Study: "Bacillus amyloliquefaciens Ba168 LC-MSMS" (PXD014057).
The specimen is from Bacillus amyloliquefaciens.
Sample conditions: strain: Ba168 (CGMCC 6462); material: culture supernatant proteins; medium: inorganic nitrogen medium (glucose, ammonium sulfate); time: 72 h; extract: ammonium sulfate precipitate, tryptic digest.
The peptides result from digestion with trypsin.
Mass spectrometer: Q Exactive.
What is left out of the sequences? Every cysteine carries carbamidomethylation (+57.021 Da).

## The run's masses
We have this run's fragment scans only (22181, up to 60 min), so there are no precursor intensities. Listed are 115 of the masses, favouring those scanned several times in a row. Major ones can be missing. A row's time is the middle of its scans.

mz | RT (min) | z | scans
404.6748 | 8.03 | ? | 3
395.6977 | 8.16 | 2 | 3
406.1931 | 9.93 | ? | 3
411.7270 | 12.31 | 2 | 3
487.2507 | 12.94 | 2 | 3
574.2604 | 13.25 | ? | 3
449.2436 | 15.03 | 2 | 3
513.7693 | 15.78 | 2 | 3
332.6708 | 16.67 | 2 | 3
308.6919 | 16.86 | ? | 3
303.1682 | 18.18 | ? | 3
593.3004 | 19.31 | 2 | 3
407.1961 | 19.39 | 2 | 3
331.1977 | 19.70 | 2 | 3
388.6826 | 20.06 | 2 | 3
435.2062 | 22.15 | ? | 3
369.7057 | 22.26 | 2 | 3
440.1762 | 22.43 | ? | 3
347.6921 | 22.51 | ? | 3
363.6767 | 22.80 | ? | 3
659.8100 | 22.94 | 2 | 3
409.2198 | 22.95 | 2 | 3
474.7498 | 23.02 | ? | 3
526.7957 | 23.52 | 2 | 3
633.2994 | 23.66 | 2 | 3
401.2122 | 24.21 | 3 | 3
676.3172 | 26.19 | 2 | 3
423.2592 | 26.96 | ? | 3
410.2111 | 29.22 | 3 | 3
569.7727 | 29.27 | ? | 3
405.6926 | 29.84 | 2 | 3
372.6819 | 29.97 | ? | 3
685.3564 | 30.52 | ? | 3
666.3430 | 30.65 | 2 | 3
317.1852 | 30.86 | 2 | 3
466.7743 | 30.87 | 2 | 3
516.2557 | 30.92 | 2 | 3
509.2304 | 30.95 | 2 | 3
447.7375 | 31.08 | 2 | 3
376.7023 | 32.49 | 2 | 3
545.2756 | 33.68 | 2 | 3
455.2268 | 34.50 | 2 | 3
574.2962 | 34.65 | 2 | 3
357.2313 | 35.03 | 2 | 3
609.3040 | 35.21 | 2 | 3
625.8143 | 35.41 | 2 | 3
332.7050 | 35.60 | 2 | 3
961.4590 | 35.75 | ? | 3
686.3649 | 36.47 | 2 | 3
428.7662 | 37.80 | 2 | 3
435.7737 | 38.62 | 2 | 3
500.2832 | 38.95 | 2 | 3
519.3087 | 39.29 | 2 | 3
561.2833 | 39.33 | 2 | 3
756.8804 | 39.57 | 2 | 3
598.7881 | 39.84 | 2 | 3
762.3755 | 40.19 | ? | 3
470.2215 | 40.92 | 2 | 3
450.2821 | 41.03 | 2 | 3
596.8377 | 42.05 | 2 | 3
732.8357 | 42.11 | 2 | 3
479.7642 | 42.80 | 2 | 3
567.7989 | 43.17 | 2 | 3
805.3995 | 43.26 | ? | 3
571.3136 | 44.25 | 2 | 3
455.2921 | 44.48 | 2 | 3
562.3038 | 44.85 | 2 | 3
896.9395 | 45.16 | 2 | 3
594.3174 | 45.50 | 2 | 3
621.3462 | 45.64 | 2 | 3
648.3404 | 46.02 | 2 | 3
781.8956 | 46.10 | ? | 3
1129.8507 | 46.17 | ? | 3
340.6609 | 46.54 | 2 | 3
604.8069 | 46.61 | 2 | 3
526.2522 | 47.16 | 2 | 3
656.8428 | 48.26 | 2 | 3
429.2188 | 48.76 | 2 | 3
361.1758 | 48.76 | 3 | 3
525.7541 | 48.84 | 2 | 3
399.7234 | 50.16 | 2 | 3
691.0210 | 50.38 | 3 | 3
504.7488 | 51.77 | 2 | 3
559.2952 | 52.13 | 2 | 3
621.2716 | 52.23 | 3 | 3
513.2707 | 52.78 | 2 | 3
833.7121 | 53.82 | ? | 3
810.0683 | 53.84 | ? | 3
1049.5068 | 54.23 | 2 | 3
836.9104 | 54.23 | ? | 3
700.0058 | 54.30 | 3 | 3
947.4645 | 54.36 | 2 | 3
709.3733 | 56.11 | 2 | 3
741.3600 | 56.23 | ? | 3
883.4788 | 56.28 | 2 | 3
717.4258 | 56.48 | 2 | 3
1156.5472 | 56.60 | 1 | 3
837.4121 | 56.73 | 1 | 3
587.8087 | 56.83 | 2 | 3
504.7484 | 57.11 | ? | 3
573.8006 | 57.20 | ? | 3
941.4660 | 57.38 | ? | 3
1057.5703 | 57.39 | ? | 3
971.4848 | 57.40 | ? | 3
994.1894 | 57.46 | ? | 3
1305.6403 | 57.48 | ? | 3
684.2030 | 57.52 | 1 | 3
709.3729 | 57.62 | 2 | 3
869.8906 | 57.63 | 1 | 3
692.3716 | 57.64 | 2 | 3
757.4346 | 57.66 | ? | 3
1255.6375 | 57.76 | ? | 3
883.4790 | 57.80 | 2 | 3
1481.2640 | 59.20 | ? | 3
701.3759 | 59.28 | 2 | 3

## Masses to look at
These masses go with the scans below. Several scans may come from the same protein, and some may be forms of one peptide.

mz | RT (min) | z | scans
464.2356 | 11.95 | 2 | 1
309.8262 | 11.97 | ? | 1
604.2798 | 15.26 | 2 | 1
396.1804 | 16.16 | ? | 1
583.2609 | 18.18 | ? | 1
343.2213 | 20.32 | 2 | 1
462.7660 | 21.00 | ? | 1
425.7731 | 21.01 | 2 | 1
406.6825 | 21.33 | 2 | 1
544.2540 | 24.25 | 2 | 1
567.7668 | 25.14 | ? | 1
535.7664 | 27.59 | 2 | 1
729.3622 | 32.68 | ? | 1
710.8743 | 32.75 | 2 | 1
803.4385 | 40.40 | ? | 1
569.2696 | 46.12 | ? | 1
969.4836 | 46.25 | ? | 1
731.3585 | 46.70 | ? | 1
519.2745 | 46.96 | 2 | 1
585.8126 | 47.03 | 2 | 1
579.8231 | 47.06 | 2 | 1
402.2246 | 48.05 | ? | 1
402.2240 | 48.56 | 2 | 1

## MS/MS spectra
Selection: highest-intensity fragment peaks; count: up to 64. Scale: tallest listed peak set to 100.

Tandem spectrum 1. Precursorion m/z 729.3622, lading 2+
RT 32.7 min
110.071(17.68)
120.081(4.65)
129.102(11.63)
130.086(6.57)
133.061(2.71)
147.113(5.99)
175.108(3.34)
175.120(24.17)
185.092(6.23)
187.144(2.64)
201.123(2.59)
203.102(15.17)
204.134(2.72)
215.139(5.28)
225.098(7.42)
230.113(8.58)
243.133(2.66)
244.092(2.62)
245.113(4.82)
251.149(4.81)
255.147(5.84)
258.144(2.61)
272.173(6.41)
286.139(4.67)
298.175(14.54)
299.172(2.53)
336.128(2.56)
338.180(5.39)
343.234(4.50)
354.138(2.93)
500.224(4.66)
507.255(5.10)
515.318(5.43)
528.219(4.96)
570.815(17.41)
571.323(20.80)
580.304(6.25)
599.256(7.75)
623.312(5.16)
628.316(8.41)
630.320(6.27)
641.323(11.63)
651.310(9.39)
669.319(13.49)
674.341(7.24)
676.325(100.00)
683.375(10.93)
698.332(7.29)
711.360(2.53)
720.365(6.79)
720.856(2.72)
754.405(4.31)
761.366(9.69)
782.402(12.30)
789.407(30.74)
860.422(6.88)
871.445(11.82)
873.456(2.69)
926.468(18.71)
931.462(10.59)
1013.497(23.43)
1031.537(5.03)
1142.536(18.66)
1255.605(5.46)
Explained peaks:
175.120	y1
676.325	y6
789.407	y7
926.468	y8
1013.497	y9
507.255	y9++
1142.536	y10
628.316	y11++
203.102	b2
669.319	b6
782.402	b7
185.092	b2-H2O
298.175	b3-H2O
651.310	b6-H2O
175.108	a2
641.323	a6
754.405	a7
720.365	p-H2O++
720.856	p-NH3++
187.144	internal TI-CO
215.139	internal TI
225.098	internal SH
243.133	internal IE
251.149	internal HL
336.128	internal ESH-H2O
338.180	internal SHL
354.138	internal ESH
110.071	imm H
Top hit: TTIESHLPTTSDR
Assignment confidence: firm, 99%
Runners-up: none close
Protein: Phosphate acyltransferase (plsX, A0AAP4DJH8)

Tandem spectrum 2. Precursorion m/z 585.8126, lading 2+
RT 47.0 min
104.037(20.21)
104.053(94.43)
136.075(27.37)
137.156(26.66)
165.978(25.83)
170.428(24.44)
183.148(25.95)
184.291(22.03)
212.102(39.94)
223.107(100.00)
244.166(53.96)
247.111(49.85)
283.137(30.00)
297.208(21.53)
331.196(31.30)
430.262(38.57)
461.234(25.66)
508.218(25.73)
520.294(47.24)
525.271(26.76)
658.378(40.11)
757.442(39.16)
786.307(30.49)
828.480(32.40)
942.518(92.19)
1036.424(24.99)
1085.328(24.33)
Explained peaks:
244.166	y2
331.196	y3
430.262	y4
658.378	y6
757.442	y7
828.480	y8
942.518	y9
520.294	y10++
212.102	internal PN
283.137	internal PNA
104.053	imm M
Top hit: MPNAVLDVSPK
Assignment confidence: firm, 99%
Runners-up: none close
Protein: RlpA-like double-psi beta-barrel domain-containing protein (PV946_18815, A0AAP3YI25)

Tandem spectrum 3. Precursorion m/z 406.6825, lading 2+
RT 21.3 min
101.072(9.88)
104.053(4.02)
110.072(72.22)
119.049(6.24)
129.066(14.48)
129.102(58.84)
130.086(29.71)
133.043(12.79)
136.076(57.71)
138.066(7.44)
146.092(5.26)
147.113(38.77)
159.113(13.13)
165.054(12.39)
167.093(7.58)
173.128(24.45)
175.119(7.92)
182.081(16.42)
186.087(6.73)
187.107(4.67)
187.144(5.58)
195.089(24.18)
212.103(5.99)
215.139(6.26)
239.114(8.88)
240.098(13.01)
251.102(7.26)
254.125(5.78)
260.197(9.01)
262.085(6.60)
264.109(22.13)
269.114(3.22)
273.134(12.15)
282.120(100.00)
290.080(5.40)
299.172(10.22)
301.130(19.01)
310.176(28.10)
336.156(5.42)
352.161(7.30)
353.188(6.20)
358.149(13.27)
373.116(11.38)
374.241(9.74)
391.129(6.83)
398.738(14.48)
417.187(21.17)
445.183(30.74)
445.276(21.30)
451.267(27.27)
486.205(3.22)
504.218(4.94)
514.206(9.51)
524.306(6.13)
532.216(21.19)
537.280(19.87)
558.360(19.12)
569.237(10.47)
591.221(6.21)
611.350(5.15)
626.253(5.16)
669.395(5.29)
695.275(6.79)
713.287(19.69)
Explained peaks:
182.081	y1
269.114	y2
569.237	y4
626.253	y5
713.287	y6
187.107	b2
251.102	y2-H2O
695.275	y6-H2O
159.113	a2
264.109	internal SGH-H2O
282.120	internal SGH
358.149	internal GHY
445.183	internal SGHY
110.072	imm H
136.076	imm Y
Top hit: VSGHYSY
Assignment confidence: firm, 99%
Runners-up: none close
Protein: RlpA-like double-psi beta-barrel domain-containing protein (PV946_18815, A0AAP3YI25)

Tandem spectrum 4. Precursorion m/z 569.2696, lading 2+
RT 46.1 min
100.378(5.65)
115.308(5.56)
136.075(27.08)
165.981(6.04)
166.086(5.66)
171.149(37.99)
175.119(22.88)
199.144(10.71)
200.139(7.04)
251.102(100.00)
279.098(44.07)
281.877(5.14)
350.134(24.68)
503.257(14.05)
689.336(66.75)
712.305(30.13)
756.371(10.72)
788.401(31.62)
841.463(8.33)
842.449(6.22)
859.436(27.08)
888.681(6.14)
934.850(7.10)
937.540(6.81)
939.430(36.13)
Explained peaks:
175.119	y1
503.257	y4
689.336	y5
788.401	y6
859.436	y7
279.098	b2
350.134	b3
251.102	a2
136.075	imm Y
Top hit: DYAVWQAER
Assignment confidence: firm, 99%
Runners-up: none close
Protein: Surfactin synthetase A (srfAA, Q70KJ7)

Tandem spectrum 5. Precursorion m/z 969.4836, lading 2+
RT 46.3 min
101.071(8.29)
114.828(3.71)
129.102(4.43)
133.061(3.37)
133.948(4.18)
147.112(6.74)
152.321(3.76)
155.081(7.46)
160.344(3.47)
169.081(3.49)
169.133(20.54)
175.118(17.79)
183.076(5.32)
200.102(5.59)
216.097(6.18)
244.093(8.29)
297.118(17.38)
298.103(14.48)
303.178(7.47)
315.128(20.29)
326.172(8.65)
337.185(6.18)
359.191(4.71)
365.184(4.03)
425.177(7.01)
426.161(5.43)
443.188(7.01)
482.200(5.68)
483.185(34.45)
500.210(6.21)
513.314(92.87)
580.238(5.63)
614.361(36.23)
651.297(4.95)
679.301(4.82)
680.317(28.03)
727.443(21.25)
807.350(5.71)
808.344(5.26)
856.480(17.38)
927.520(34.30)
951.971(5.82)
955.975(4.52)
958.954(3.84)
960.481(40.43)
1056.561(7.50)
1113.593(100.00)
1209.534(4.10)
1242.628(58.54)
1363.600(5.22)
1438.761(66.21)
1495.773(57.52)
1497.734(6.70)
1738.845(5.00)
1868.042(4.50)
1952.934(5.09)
Explained peaks:
175.118	y1
303.178	y2
513.314	y4
614.361	y5
727.443	y6
856.480	y7
927.520	y8
1056.561	y9
1113.593	y10
1242.628	y11
1438.761	y13
1495.773	y14
1738.845	y16
200.102	b2
315.128	b3
443.188	b4
500.210	b5
183.076	b2-NH3
297.118	b3-H2O
298.103	b3-NH3
425.177	b4-H2O
426.161	b4-NH3
482.200	b5-H2O
483.185	b5-NH3
580.238	b6-NH3
679.301	b7-NH3
807.350	b8-H2O
808.344	b8-NH3
101.071	a1
960.481	p-H2O++
155.081	internal GP
216.097	internal DQ-CO
244.093	internal DQ
326.172	internal PVE
Top hit: QADQGPVEGEAELTPIQR
Assignment confidence: firm, 99%
Runners-up: none close
Protein: a variant or close relative of Surfactin synthetase A (srfAA, Q70KJ7)

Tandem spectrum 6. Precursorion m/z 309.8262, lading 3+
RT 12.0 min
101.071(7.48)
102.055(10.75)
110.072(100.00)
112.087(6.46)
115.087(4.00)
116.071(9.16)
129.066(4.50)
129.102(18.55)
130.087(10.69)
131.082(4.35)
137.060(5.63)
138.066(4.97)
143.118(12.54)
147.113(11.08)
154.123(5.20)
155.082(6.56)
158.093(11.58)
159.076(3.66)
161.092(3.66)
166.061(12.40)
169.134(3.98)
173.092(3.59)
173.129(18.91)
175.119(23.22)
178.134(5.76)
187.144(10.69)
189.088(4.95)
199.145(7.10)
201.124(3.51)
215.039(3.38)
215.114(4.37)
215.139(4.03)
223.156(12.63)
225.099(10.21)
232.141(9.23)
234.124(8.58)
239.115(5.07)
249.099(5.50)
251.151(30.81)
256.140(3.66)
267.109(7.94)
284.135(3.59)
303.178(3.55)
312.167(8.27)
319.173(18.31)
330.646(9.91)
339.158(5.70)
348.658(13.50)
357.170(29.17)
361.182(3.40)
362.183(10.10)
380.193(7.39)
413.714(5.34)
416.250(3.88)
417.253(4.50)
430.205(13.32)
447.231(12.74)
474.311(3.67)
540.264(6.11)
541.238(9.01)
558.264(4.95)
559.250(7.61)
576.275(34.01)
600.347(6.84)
Explained peaks:
175.119	y1
232.141	y2
319.173	y3
447.231	y4
576.275	y5
357.170	y6++
413.714	y7++
215.139	b2
158.093	y1-NH3
215.114	y2-NH3
430.205	y4-NH3
558.264	y5-H2O
559.250	y5-NH3
348.658	y6-NH3++
187.144	a2
223.156	internal LH-CO
239.115	internal HE-CO
249.099	internal HE-H2O
251.151	internal LH
267.109	internal HE
362.183	internal LHE-H2O
380.193	internal LHE
101.071	imm Q
102.055	imm E
110.072	imm H
112.087	imm R-NH3
Top hit: TLHEQSGR
Assignment confidence: firm, 99%
Runners-up: none close
Protein: Surfactin synthetase A (srfAA, Q70KJ7)

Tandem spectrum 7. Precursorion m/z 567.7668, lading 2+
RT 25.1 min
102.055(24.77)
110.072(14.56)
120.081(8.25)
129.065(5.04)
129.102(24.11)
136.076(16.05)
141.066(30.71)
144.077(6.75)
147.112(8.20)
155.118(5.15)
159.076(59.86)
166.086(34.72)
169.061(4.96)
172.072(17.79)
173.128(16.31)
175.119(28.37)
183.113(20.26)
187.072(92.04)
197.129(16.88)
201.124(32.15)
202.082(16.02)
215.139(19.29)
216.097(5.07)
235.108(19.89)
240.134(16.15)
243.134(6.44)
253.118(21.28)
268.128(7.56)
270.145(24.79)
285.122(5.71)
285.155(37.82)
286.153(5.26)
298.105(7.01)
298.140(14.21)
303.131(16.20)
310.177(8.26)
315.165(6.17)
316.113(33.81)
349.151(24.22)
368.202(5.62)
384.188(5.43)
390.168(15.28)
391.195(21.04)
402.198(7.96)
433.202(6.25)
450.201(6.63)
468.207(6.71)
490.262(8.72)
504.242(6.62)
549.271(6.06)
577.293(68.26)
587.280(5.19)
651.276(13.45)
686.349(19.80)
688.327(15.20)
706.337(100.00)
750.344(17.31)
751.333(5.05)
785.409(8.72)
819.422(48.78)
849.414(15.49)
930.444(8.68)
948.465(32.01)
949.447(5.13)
Explained peaks:
175.119	y1
391.195	y3
490.262	y4
577.293	y5
706.337	y6
819.422	y7
948.465	y8
187.072	b2
316.113	b3
286.153	y2-H2O
688.327	y6-H2O
930.444	y8-H2O
169.061	b2-H2O
298.105	b3-H2O
159.076	a2
215.139	internal EI-CO
243.134	internal EI
102.055	imm E
Top hit: GEEIESVSER
Assignment confidence: firm, 99%
Runners-up: none close
Protein: Surfactin synthetase A (srfAA, Q70KJ7)

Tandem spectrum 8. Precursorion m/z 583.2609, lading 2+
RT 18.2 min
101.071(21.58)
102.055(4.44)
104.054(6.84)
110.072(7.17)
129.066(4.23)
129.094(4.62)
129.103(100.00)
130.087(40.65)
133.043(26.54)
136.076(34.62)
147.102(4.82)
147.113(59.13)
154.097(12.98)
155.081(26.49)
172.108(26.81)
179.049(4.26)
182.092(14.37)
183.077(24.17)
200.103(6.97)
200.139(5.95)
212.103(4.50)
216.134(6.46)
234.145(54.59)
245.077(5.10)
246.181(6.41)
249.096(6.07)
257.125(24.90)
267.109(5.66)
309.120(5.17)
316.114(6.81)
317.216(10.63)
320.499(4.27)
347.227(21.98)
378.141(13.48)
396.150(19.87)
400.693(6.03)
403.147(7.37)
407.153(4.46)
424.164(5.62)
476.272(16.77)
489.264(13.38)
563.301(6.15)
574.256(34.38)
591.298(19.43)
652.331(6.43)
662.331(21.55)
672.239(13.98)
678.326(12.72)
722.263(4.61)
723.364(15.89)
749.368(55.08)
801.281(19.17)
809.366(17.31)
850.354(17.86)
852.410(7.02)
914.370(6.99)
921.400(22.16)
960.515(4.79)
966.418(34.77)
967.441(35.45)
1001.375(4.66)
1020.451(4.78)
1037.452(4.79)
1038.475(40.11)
Explained peaks:
147.113	y1
234.145	y2
347.227	y3
476.272	y4
591.298	y5
662.331	y6
749.368	y7
966.418	y9
1037.452	y10
200.103	b2
257.125	b3
129.103	y1-H2O
130.087	y1-NH3
216.134	y2-H2O
182.092	b2-H2O
183.077	b2-NH3
672.239	b7-H2O
801.281	b8-H2O
914.370	b9-H2O
101.071	a1
172.108	a2
574.256	p-H2O++
129.066	internal AG
245.077	internal DE
316.114	internal ADE
403.147	internal SADE
102.055	imm E
133.043	imm C(cam)
Top hit: QAGCSADELSK
Assignment confidence: firm, 99%
Runners-up: none close
Protein: Surfactin synthetase A (srfAA, Q70KJ7)

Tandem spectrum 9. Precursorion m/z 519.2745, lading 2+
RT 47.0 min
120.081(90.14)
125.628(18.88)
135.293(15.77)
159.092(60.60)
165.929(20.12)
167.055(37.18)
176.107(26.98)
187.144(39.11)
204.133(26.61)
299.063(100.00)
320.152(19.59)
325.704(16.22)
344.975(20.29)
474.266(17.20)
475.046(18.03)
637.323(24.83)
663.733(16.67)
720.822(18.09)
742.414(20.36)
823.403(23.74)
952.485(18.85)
Explained peaks:
204.133	y2
474.266	y5
637.323	y6
823.403	y7
187.144	a2
159.092	imm W
Top hit: ITWYNGVGK
Assignment confidence: firm, 99%
Runners-up: none close
Protein: RlpA-like double-psi beta-barrel domain-containing protein (PV946_18815, A0AAP3YI25)

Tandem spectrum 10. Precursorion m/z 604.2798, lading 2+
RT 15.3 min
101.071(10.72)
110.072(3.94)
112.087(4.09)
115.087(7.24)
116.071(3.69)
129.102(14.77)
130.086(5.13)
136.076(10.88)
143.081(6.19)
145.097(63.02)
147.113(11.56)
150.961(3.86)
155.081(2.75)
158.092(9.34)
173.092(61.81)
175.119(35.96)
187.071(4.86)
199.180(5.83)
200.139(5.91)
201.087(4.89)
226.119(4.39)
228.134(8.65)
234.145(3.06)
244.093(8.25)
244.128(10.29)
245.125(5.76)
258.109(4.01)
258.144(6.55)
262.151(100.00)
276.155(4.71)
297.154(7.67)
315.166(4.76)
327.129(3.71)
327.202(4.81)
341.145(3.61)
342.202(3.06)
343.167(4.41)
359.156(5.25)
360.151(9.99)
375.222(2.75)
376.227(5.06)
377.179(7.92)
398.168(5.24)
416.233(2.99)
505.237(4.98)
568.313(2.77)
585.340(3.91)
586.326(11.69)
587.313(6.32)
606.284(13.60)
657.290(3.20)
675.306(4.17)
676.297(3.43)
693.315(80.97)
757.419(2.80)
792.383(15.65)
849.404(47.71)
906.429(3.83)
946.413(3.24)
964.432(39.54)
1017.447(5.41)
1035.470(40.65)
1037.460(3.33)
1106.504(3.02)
Explained peaks:
175.119	y1
377.179	y3
505.237	y4
606.284	y5
693.315	y6
792.383	y7
849.404	y8
964.432	y9
1035.470	y10
1106.504	y11
173.092	b2
244.128	b3
359.156	b4
158.092	y1-NH3
360.151	y3-NH3
675.306	y6-H2O
946.413	y9-H2O
155.081	b2-H2O
226.119	b3-H2O
341.145	b4-H2O
398.168	b5-H2O
145.097	a2
115.087	internal AA-CO
143.081	internal AA
187.071	internal AD
244.093	internal ADG
258.109	internal AAD
101.071	imm Q
112.087	imm R-NH3
Top hit: TAADGVSTQSDR
Assignment confidence: firm, 98%
Runners-up: none close
Protein: Surfactin synthetase A (srfAA, Q70KJ7)

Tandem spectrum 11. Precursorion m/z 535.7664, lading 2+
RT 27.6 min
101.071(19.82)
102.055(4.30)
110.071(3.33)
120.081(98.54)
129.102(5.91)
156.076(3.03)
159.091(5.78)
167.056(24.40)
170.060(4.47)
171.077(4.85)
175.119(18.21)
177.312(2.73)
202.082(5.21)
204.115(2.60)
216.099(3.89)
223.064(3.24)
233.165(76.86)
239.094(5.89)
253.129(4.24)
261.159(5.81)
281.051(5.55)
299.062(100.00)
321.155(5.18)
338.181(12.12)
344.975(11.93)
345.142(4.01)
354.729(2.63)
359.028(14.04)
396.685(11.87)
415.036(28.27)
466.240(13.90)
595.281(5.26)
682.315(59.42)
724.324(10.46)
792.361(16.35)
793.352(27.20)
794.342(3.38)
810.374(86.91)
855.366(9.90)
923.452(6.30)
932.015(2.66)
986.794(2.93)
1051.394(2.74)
Explained peaks:
175.119	y1
338.181	y2
466.240	y3
595.281	y4
682.315	y5
810.374	y6
923.452	y7
261.159	b2
321.155	y2-NH3
792.361	y6-H2O
793.352	y6-NH3
396.685	y6-H2O++
233.165	a2
216.099	internal QS
345.142	internal QSE
101.071	imm Q
102.055	imm E
120.081	imm F
Top hit: FIQSEQYR
Assignment confidence: firm, 99%
Runners-up: none close
Protein: Surfactin synthetase A (srfAA, Q70KJ7)

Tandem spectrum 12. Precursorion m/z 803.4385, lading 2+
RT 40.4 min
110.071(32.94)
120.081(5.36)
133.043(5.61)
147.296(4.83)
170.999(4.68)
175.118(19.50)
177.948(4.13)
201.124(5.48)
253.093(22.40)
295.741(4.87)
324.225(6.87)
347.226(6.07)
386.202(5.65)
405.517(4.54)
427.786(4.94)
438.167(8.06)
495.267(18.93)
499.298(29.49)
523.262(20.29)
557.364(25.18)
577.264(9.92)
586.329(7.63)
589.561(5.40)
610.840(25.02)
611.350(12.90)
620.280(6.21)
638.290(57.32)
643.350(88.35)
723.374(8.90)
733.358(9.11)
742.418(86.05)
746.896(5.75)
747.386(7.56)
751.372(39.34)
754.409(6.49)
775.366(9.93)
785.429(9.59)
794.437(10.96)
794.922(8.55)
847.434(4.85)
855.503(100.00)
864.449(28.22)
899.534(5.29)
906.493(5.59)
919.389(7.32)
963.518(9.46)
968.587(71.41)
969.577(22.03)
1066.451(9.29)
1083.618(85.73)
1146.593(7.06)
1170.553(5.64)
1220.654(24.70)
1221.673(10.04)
Explained peaks:
175.118	y1
499.298	y5
586.329	y6
643.350	y7
742.418	y8
855.503	y9
968.587	y10
1083.618	y11
610.840	y12++
746.896	y15++
201.124	b2
386.202	b4
523.262	b5
638.290	b6
751.372	b7
864.449	b8
963.518	b9
620.280	b6-H2O
733.358	b7-H2O
847.434	b8-NH3
495.267	a5
723.374	a7
794.437	p-H2O++
794.922	p-NH3++
253.093	internal HD
110.071	imm H
Top hit: LSGQHDIIVGSPVAGR
Assignment confidence: firm, 99%
Runners-up: none close
Protein: Surfactin synthetase A (srfAA, Q70KJ7)

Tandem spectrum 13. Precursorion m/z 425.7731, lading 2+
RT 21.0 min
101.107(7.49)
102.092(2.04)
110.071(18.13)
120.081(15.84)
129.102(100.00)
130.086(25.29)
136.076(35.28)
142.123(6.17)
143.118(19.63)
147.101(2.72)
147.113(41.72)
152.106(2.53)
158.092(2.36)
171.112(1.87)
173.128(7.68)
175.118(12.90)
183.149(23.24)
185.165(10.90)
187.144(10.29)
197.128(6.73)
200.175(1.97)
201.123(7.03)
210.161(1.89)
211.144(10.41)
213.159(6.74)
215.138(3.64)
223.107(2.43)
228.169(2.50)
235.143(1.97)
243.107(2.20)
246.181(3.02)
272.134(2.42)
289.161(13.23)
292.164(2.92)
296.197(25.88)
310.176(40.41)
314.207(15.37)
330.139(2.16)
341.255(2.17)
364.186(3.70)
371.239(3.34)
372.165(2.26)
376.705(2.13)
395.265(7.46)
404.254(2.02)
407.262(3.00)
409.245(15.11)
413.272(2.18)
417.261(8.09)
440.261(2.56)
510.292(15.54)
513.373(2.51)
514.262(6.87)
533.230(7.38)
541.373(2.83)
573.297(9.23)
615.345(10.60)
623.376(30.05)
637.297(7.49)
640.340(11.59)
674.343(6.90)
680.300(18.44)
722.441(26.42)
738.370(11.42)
Explained peaks:
147.113	y1
310.176	y2
409.245	y3
510.292	y4
623.376	y5
722.441	y6
228.169	b2
341.255	b3
541.373	b5
129.102	y1-H2O
130.086	y1-NH3
292.164	y2-H2O
210.161	b2-H2O
211.144	b2-NH3
101.107	a1
200.175	a2
513.373	a5
417.261	p-NH3++
296.197	internal VIT-H2O
314.207	internal VIT
364.186	internal TVY
413.272	internal VITV
136.076	imm Y
Top hit: KVITVYK
Assignment confidence: firm, 99%
Runners-up: none close
Protein: RlpA-like double-psi beta-barrel domain-containing protein (PV946_18815, A0AAP3YI25)

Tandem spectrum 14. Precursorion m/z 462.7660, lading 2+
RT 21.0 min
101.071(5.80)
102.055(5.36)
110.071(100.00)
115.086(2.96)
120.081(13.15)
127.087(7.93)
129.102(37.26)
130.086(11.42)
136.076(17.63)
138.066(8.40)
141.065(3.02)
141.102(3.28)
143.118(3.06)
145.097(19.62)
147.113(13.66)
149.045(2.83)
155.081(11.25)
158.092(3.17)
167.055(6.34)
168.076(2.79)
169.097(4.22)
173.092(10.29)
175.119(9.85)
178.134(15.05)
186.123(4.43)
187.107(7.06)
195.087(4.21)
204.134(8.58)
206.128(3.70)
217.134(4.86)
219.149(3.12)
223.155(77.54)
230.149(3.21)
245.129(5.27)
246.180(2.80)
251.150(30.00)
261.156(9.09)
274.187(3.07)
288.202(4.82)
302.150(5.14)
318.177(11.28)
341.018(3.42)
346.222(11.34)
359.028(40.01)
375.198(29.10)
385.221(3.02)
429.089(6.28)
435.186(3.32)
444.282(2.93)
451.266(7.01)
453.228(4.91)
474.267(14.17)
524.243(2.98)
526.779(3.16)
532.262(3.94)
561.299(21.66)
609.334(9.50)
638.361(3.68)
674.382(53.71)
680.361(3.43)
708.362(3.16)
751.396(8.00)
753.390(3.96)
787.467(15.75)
Explained peaks:
147.113	y1
204.134	y2
261.156	y3
318.177	y4
375.198	y5
474.267	y6
561.299	y7
674.382	y8
787.467	y9
251.150	b2
451.266	b4
129.102	y1-H2O
130.086	y1-NH3
186.123	y2-H2O
187.107	y2-NH3
346.222	b3-H2O
223.155	a2
110.071	imm H
Top hit: HILSVGGGGK
Assignment confidence: firm, 99%
Runners-up: none close
Protein: Surfactin synthetase A (srfAA, Q70KJ7)

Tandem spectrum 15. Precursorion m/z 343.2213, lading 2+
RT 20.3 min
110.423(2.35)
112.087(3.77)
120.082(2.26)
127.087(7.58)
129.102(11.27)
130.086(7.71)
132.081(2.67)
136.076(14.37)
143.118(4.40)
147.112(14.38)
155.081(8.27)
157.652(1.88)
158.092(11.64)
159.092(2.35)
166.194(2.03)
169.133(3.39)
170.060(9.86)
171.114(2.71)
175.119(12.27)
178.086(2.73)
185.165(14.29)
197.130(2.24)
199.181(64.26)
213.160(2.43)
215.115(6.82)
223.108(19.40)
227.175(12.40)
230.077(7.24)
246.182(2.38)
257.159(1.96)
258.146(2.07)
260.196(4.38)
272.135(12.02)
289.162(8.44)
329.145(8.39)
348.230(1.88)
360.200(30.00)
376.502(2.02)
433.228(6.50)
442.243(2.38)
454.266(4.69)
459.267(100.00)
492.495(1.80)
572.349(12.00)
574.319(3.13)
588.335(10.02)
Explained peaks:
175.119	y1
289.162	y3
360.200	y4
459.267	y5
572.349	y6
227.175	b2
158.092	y1-NH3
215.115	y2-NH3
272.135	y3-NH3
442.243	y5-NH3
199.181	a2
143.118	internal VA-CO
171.114	internal VA
185.165	internal IV-CO
213.160	internal IV
112.087	imm R-NH3
Top hit: IIVAGGR
Assignment confidence: firm, 99%
Runners-up: none close
Protein: Electron transfer flavoprotein subunit alpha/FixB family protein (PV946_03785, A0AAP3YD01)

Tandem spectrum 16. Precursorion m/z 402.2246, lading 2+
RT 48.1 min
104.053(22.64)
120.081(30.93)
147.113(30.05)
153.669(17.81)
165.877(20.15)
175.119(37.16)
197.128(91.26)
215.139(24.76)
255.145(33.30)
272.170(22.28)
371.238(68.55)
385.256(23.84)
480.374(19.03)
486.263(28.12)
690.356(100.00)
Explained peaks:
175.119	y1
272.170	y2
371.238	y3
486.263	y4
690.356	y6
255.145	y2-NH3
197.128	internal VP
120.081	imm F
Top hit: LGFDVPR
Assignment confidence: firm, 99%
Runners-up: none close
Protein: RlpA-like double-psi beta-barrel domain-containing protein (PV946_18815, A0AAP3YI25)

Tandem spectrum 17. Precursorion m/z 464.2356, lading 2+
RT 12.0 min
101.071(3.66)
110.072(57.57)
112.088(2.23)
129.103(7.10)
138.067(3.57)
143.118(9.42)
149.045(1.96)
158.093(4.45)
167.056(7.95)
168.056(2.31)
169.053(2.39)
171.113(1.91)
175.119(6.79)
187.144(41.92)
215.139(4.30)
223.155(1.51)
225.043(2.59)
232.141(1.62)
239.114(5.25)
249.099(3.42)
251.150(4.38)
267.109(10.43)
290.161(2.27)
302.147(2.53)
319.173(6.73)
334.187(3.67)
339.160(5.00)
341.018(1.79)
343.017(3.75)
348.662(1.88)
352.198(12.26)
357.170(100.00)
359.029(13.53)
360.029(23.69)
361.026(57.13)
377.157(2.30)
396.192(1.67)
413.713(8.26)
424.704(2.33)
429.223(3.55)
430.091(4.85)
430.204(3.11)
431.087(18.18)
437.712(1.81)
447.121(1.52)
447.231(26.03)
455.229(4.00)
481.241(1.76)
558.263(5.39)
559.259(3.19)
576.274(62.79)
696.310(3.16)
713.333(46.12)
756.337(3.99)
Same neutral mass as scan 6, at another charge and at about the same time. Recurring here: that scan's b2, y1, y2, y3, y4, y5, y6++ and y7++.
Explained peaks:
175.119	y1
232.141	y2
319.173	y3
447.231	y4
576.274	y5
713.333	y6
357.170	y6++
413.713	y7++
215.139	b2
352.198	b3
481.241	b4
158.093	y1-NH3
302.147	y3-NH3
429.223	y4-H2O
430.204	y4-NH3
558.263	y5-H2O
696.310	y6-NH3
334.187	b3-H2O
187.144	a2
455.229	p-H2O++
223.155	internal LH-CO
239.114	internal HE-CO
249.099	internal HE-H2O
251.150	internal LH
267.109	internal HE
101.071	imm Q
110.072	imm H
112.088	imm R-NH3
Top hit: TLHEQSGR
Assignment confidence: firm, 99%
Runners-up: none close
Protein: Surfactin synthetase A (srfAA, Q70KJ7)

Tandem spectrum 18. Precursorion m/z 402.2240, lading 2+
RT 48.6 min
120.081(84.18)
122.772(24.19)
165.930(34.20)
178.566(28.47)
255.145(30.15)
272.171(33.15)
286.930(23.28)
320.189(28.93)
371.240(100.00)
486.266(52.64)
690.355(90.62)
The same precursor as scan 16. The peaks in common include scan 16's y2, y3, y4 and y6.
Explained peaks:
272.171	y2
371.240	y3
486.266	y4
690.355	y6
255.145	y2-NH3
120.081	imm F
Top hit: LGFDVPR
Assignment confidence: firm, 99%
Runners-up: none close
Protein: RlpA-like double-psi beta-barrel domain-containing protein (PV946_18815, A0AAP3YI25)

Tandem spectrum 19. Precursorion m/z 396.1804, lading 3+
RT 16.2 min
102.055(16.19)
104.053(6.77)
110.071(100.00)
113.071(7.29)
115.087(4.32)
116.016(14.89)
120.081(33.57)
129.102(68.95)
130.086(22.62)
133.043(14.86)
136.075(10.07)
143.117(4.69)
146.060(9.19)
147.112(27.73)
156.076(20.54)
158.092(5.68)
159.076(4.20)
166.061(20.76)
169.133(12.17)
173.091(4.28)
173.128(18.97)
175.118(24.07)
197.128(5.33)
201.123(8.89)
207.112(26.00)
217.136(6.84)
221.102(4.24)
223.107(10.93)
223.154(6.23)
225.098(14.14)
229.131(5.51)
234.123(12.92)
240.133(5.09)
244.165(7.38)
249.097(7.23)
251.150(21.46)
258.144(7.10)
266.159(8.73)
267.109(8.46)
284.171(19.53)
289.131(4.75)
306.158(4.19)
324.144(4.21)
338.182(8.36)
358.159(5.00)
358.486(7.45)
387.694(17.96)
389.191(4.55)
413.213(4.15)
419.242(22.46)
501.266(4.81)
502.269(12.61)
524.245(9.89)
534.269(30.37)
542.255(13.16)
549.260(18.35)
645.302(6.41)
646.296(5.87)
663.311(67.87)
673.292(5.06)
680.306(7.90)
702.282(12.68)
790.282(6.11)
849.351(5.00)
Explained peaks:
147.112	y1
284.171	y2
413.213	y3
207.112	y3++
542.255	y4
702.282	y5
849.351	y6
358.486	y8+++
251.150	b2
338.182	b3
129.102	y1-H2O
130.086	y1-NH3
266.159	y2-H2O
524.245	y4-H2O
234.123	b4-H2O++
223.154	a2
102.055	imm E
110.071	imm H
120.081	imm F
133.043	imm C(cam)
Top hit: IHSFCEEHK
Assignment confidence: firm, 99%
Runners-up: none close
Protein: Surfactin synthetase A (srfAA, Q70KJ7)

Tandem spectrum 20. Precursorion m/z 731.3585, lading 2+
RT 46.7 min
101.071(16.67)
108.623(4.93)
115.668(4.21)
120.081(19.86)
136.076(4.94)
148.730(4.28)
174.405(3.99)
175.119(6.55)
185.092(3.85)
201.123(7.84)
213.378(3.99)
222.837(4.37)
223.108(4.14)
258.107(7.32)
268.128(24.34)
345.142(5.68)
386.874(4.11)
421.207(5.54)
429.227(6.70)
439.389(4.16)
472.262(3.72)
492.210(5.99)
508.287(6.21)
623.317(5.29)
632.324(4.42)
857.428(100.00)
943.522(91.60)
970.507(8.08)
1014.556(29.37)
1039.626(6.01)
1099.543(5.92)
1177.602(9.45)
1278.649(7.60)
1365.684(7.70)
Explained peaks:
175.119	y1
508.287	y4
623.317	y5
857.428	y7
970.507	y8
1099.543	y9
492.210	b4
345.142	internal SQE
101.071	imm Q
120.081	imm F
136.076	imm Y
Top hit: FSQEIPHDLYGR
Assignment confidence: firm, 99%
Runners-up: none close
Protein: Surfactin synthetase A (srfAA, Q70KJ7)

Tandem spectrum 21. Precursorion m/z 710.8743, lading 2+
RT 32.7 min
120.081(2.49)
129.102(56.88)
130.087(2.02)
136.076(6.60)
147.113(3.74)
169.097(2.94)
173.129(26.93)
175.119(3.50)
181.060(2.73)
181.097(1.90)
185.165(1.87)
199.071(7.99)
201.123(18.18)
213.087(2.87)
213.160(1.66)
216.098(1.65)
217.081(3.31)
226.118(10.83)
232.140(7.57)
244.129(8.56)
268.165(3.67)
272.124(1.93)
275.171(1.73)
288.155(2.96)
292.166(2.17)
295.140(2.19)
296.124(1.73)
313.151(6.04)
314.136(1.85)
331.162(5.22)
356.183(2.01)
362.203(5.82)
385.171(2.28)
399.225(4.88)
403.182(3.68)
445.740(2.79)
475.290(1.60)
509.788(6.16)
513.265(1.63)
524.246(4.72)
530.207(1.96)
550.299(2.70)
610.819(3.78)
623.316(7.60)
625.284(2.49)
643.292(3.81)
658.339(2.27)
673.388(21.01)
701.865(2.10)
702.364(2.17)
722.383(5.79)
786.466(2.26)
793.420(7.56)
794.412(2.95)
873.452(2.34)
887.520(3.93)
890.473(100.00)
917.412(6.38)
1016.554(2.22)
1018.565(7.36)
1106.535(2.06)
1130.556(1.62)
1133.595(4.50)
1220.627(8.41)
Explained peaks:
175.119	y1
232.140	y2
524.246	y4
623.316	y5
722.383	y6
793.420	y7
890.473	y8
445.740	y8++
1018.565	y9
509.788	y9++
1133.595	y10
1220.627	y11
610.819	y11++
201.123	b2
288.155	b3
403.182	b4
873.452	y8-NH3
385.171	b4-H2O
513.265	b5-H2O
173.129	a2
701.865	p-H2O++
702.364	p-NH3++
169.097	internal PA
244.129	internal DK
268.165	internal PAV
313.151	internal SDK-H2O
331.162	internal SDK
136.076	imm Y
Top hit: SLSDKPAVVYEGR
Assignment confidence: firm, 99%
Runners-up: none close
Protein: Surfactin synthetase A (srfAA, Q70KJ7)

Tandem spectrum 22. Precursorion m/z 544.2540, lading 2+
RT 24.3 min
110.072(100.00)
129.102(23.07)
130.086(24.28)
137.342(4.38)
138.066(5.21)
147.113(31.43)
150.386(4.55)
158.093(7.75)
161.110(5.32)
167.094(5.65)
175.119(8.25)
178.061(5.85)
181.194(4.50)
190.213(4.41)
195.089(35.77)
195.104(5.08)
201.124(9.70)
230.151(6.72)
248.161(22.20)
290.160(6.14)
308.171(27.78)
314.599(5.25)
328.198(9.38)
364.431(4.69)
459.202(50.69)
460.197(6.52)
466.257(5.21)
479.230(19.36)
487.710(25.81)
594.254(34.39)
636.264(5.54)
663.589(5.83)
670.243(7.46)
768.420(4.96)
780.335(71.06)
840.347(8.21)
Explained peaks:
147.113	y1
248.161	y2
479.230	y4
594.254	y5
780.335	y6
459.202	y7++
487.710	y8++
308.171	b3
840.347	b7
129.102	y1-H2O
130.086	y1-NH3
230.151	y2-H2O
290.160	b3-H2O
167.094	internal GH-CO
195.089	internal GH
110.072	imm H
Top hit: LGHWDCATK
Assignment confidence: firm, 99%
Runners-up: none close
Protein: RlpA-like double-psi beta-barrel domain-containing protein (PV946_18815, A0AAP3YI25)

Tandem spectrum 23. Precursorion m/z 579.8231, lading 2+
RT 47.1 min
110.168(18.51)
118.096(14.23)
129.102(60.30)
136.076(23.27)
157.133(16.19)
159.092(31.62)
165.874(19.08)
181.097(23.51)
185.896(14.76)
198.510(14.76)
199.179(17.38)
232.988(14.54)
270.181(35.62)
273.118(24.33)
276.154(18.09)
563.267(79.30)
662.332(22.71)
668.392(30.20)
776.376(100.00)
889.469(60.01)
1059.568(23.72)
Explained peaks:
276.154	y2
563.267	y5
662.332	y6
776.376	y7
889.469	y8
1059.568	y10
270.181	b3
129.102	a2
Top hit: VGLLNVGTEEK
Assignment confidence: firm, 99%
Runners-up: none close
Protein: Phosphate acyltransferase (plsX, A0AAP4DJH8)

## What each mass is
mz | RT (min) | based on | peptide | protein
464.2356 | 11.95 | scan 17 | TLHEQSGR | srfAA
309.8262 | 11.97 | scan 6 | TLHEQSGR | srfAA
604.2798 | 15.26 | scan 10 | TAADGVSTQSDR | srfAA
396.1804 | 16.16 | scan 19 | IHSFCEEHK | srfAA
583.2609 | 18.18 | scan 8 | QAGCSADELSK | srfAA
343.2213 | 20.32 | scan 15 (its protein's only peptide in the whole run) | IIVAGGR | Electron transfer flavoprotein subunit alpha/FixB family protein (A0AAP3YD01) (rests on one peptide)
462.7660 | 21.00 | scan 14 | HILSVGGGGK | srfAA
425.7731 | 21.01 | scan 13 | KVITVYK | RlpA-like double-psi beta-barrel domain-containing protein (A0AAP3YI25)
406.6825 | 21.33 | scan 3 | VSGHYSY | RlpA-like double-psi beta-barrel domain-containing protein (A0AAP3YI25)
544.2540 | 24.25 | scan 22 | LGHWDCATK | RlpA-like double-psi beta-barrel domain-containing protein (A0AAP3YI25)
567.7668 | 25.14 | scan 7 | GEEIESVSER | srfAA
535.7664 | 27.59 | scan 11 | FIQSEQYR | srfAA
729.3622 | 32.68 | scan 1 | TTIESHLPTTSDR | plsX
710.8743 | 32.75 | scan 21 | SLSDKPAVVYEGR | srfAA
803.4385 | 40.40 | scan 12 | LSGQHDIIVGSPVAGR | srfAA
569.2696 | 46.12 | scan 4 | DYAVWQAER | srfAA
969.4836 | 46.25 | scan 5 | QADQGPVEGEAELTPIQR | a variant or close relative of srfAA
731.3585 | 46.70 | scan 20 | FSQEIPHDLYGR | srfAA
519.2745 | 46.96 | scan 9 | ITWYNGVGK | RlpA-like double-psi beta-barrel domain-containing protein (A0AAP3YI25)
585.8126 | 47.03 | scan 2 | MPNAVLDVSPK | RlpA-like double-psi beta-barrel domain-containing protein (A0AAP3YI25)
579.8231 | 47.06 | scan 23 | VGLLNVGTEEK | plsX
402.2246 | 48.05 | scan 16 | LGFDVPR | RlpA-like double-psi beta-barrel domain-containing protein (A0AAP3YI25)
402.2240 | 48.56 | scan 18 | LGFDVPR | RlpA-like double-psi beta-barrel domain-containing protein (A0AAP3YI25)

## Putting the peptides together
- Scans 1 and 23: 2 peptides of Phosphate acyltransferase (plsX, A0AAP4DJH8). These scans cover residues 40-52 and 173-183 of its 332 residues.
- Scans 2, 3, 9, 13, 16, 18 and 22: 6 peptides of RlpA-like double-psi beta-barrel domain-containing protein (PV946_18815, A0AAP3YI25). These scans cover residues 34-42, 50-65, 80-86, 92-102 and 116-122 of its 122 residues.
- Scans 4, 5, 6, 7, 8, 10, 11, 12, 14, 17, 19, 20 and 21: 12 peptides of Surfactin synthetase A (srfAA, Q70KJ7) or of its close relatives.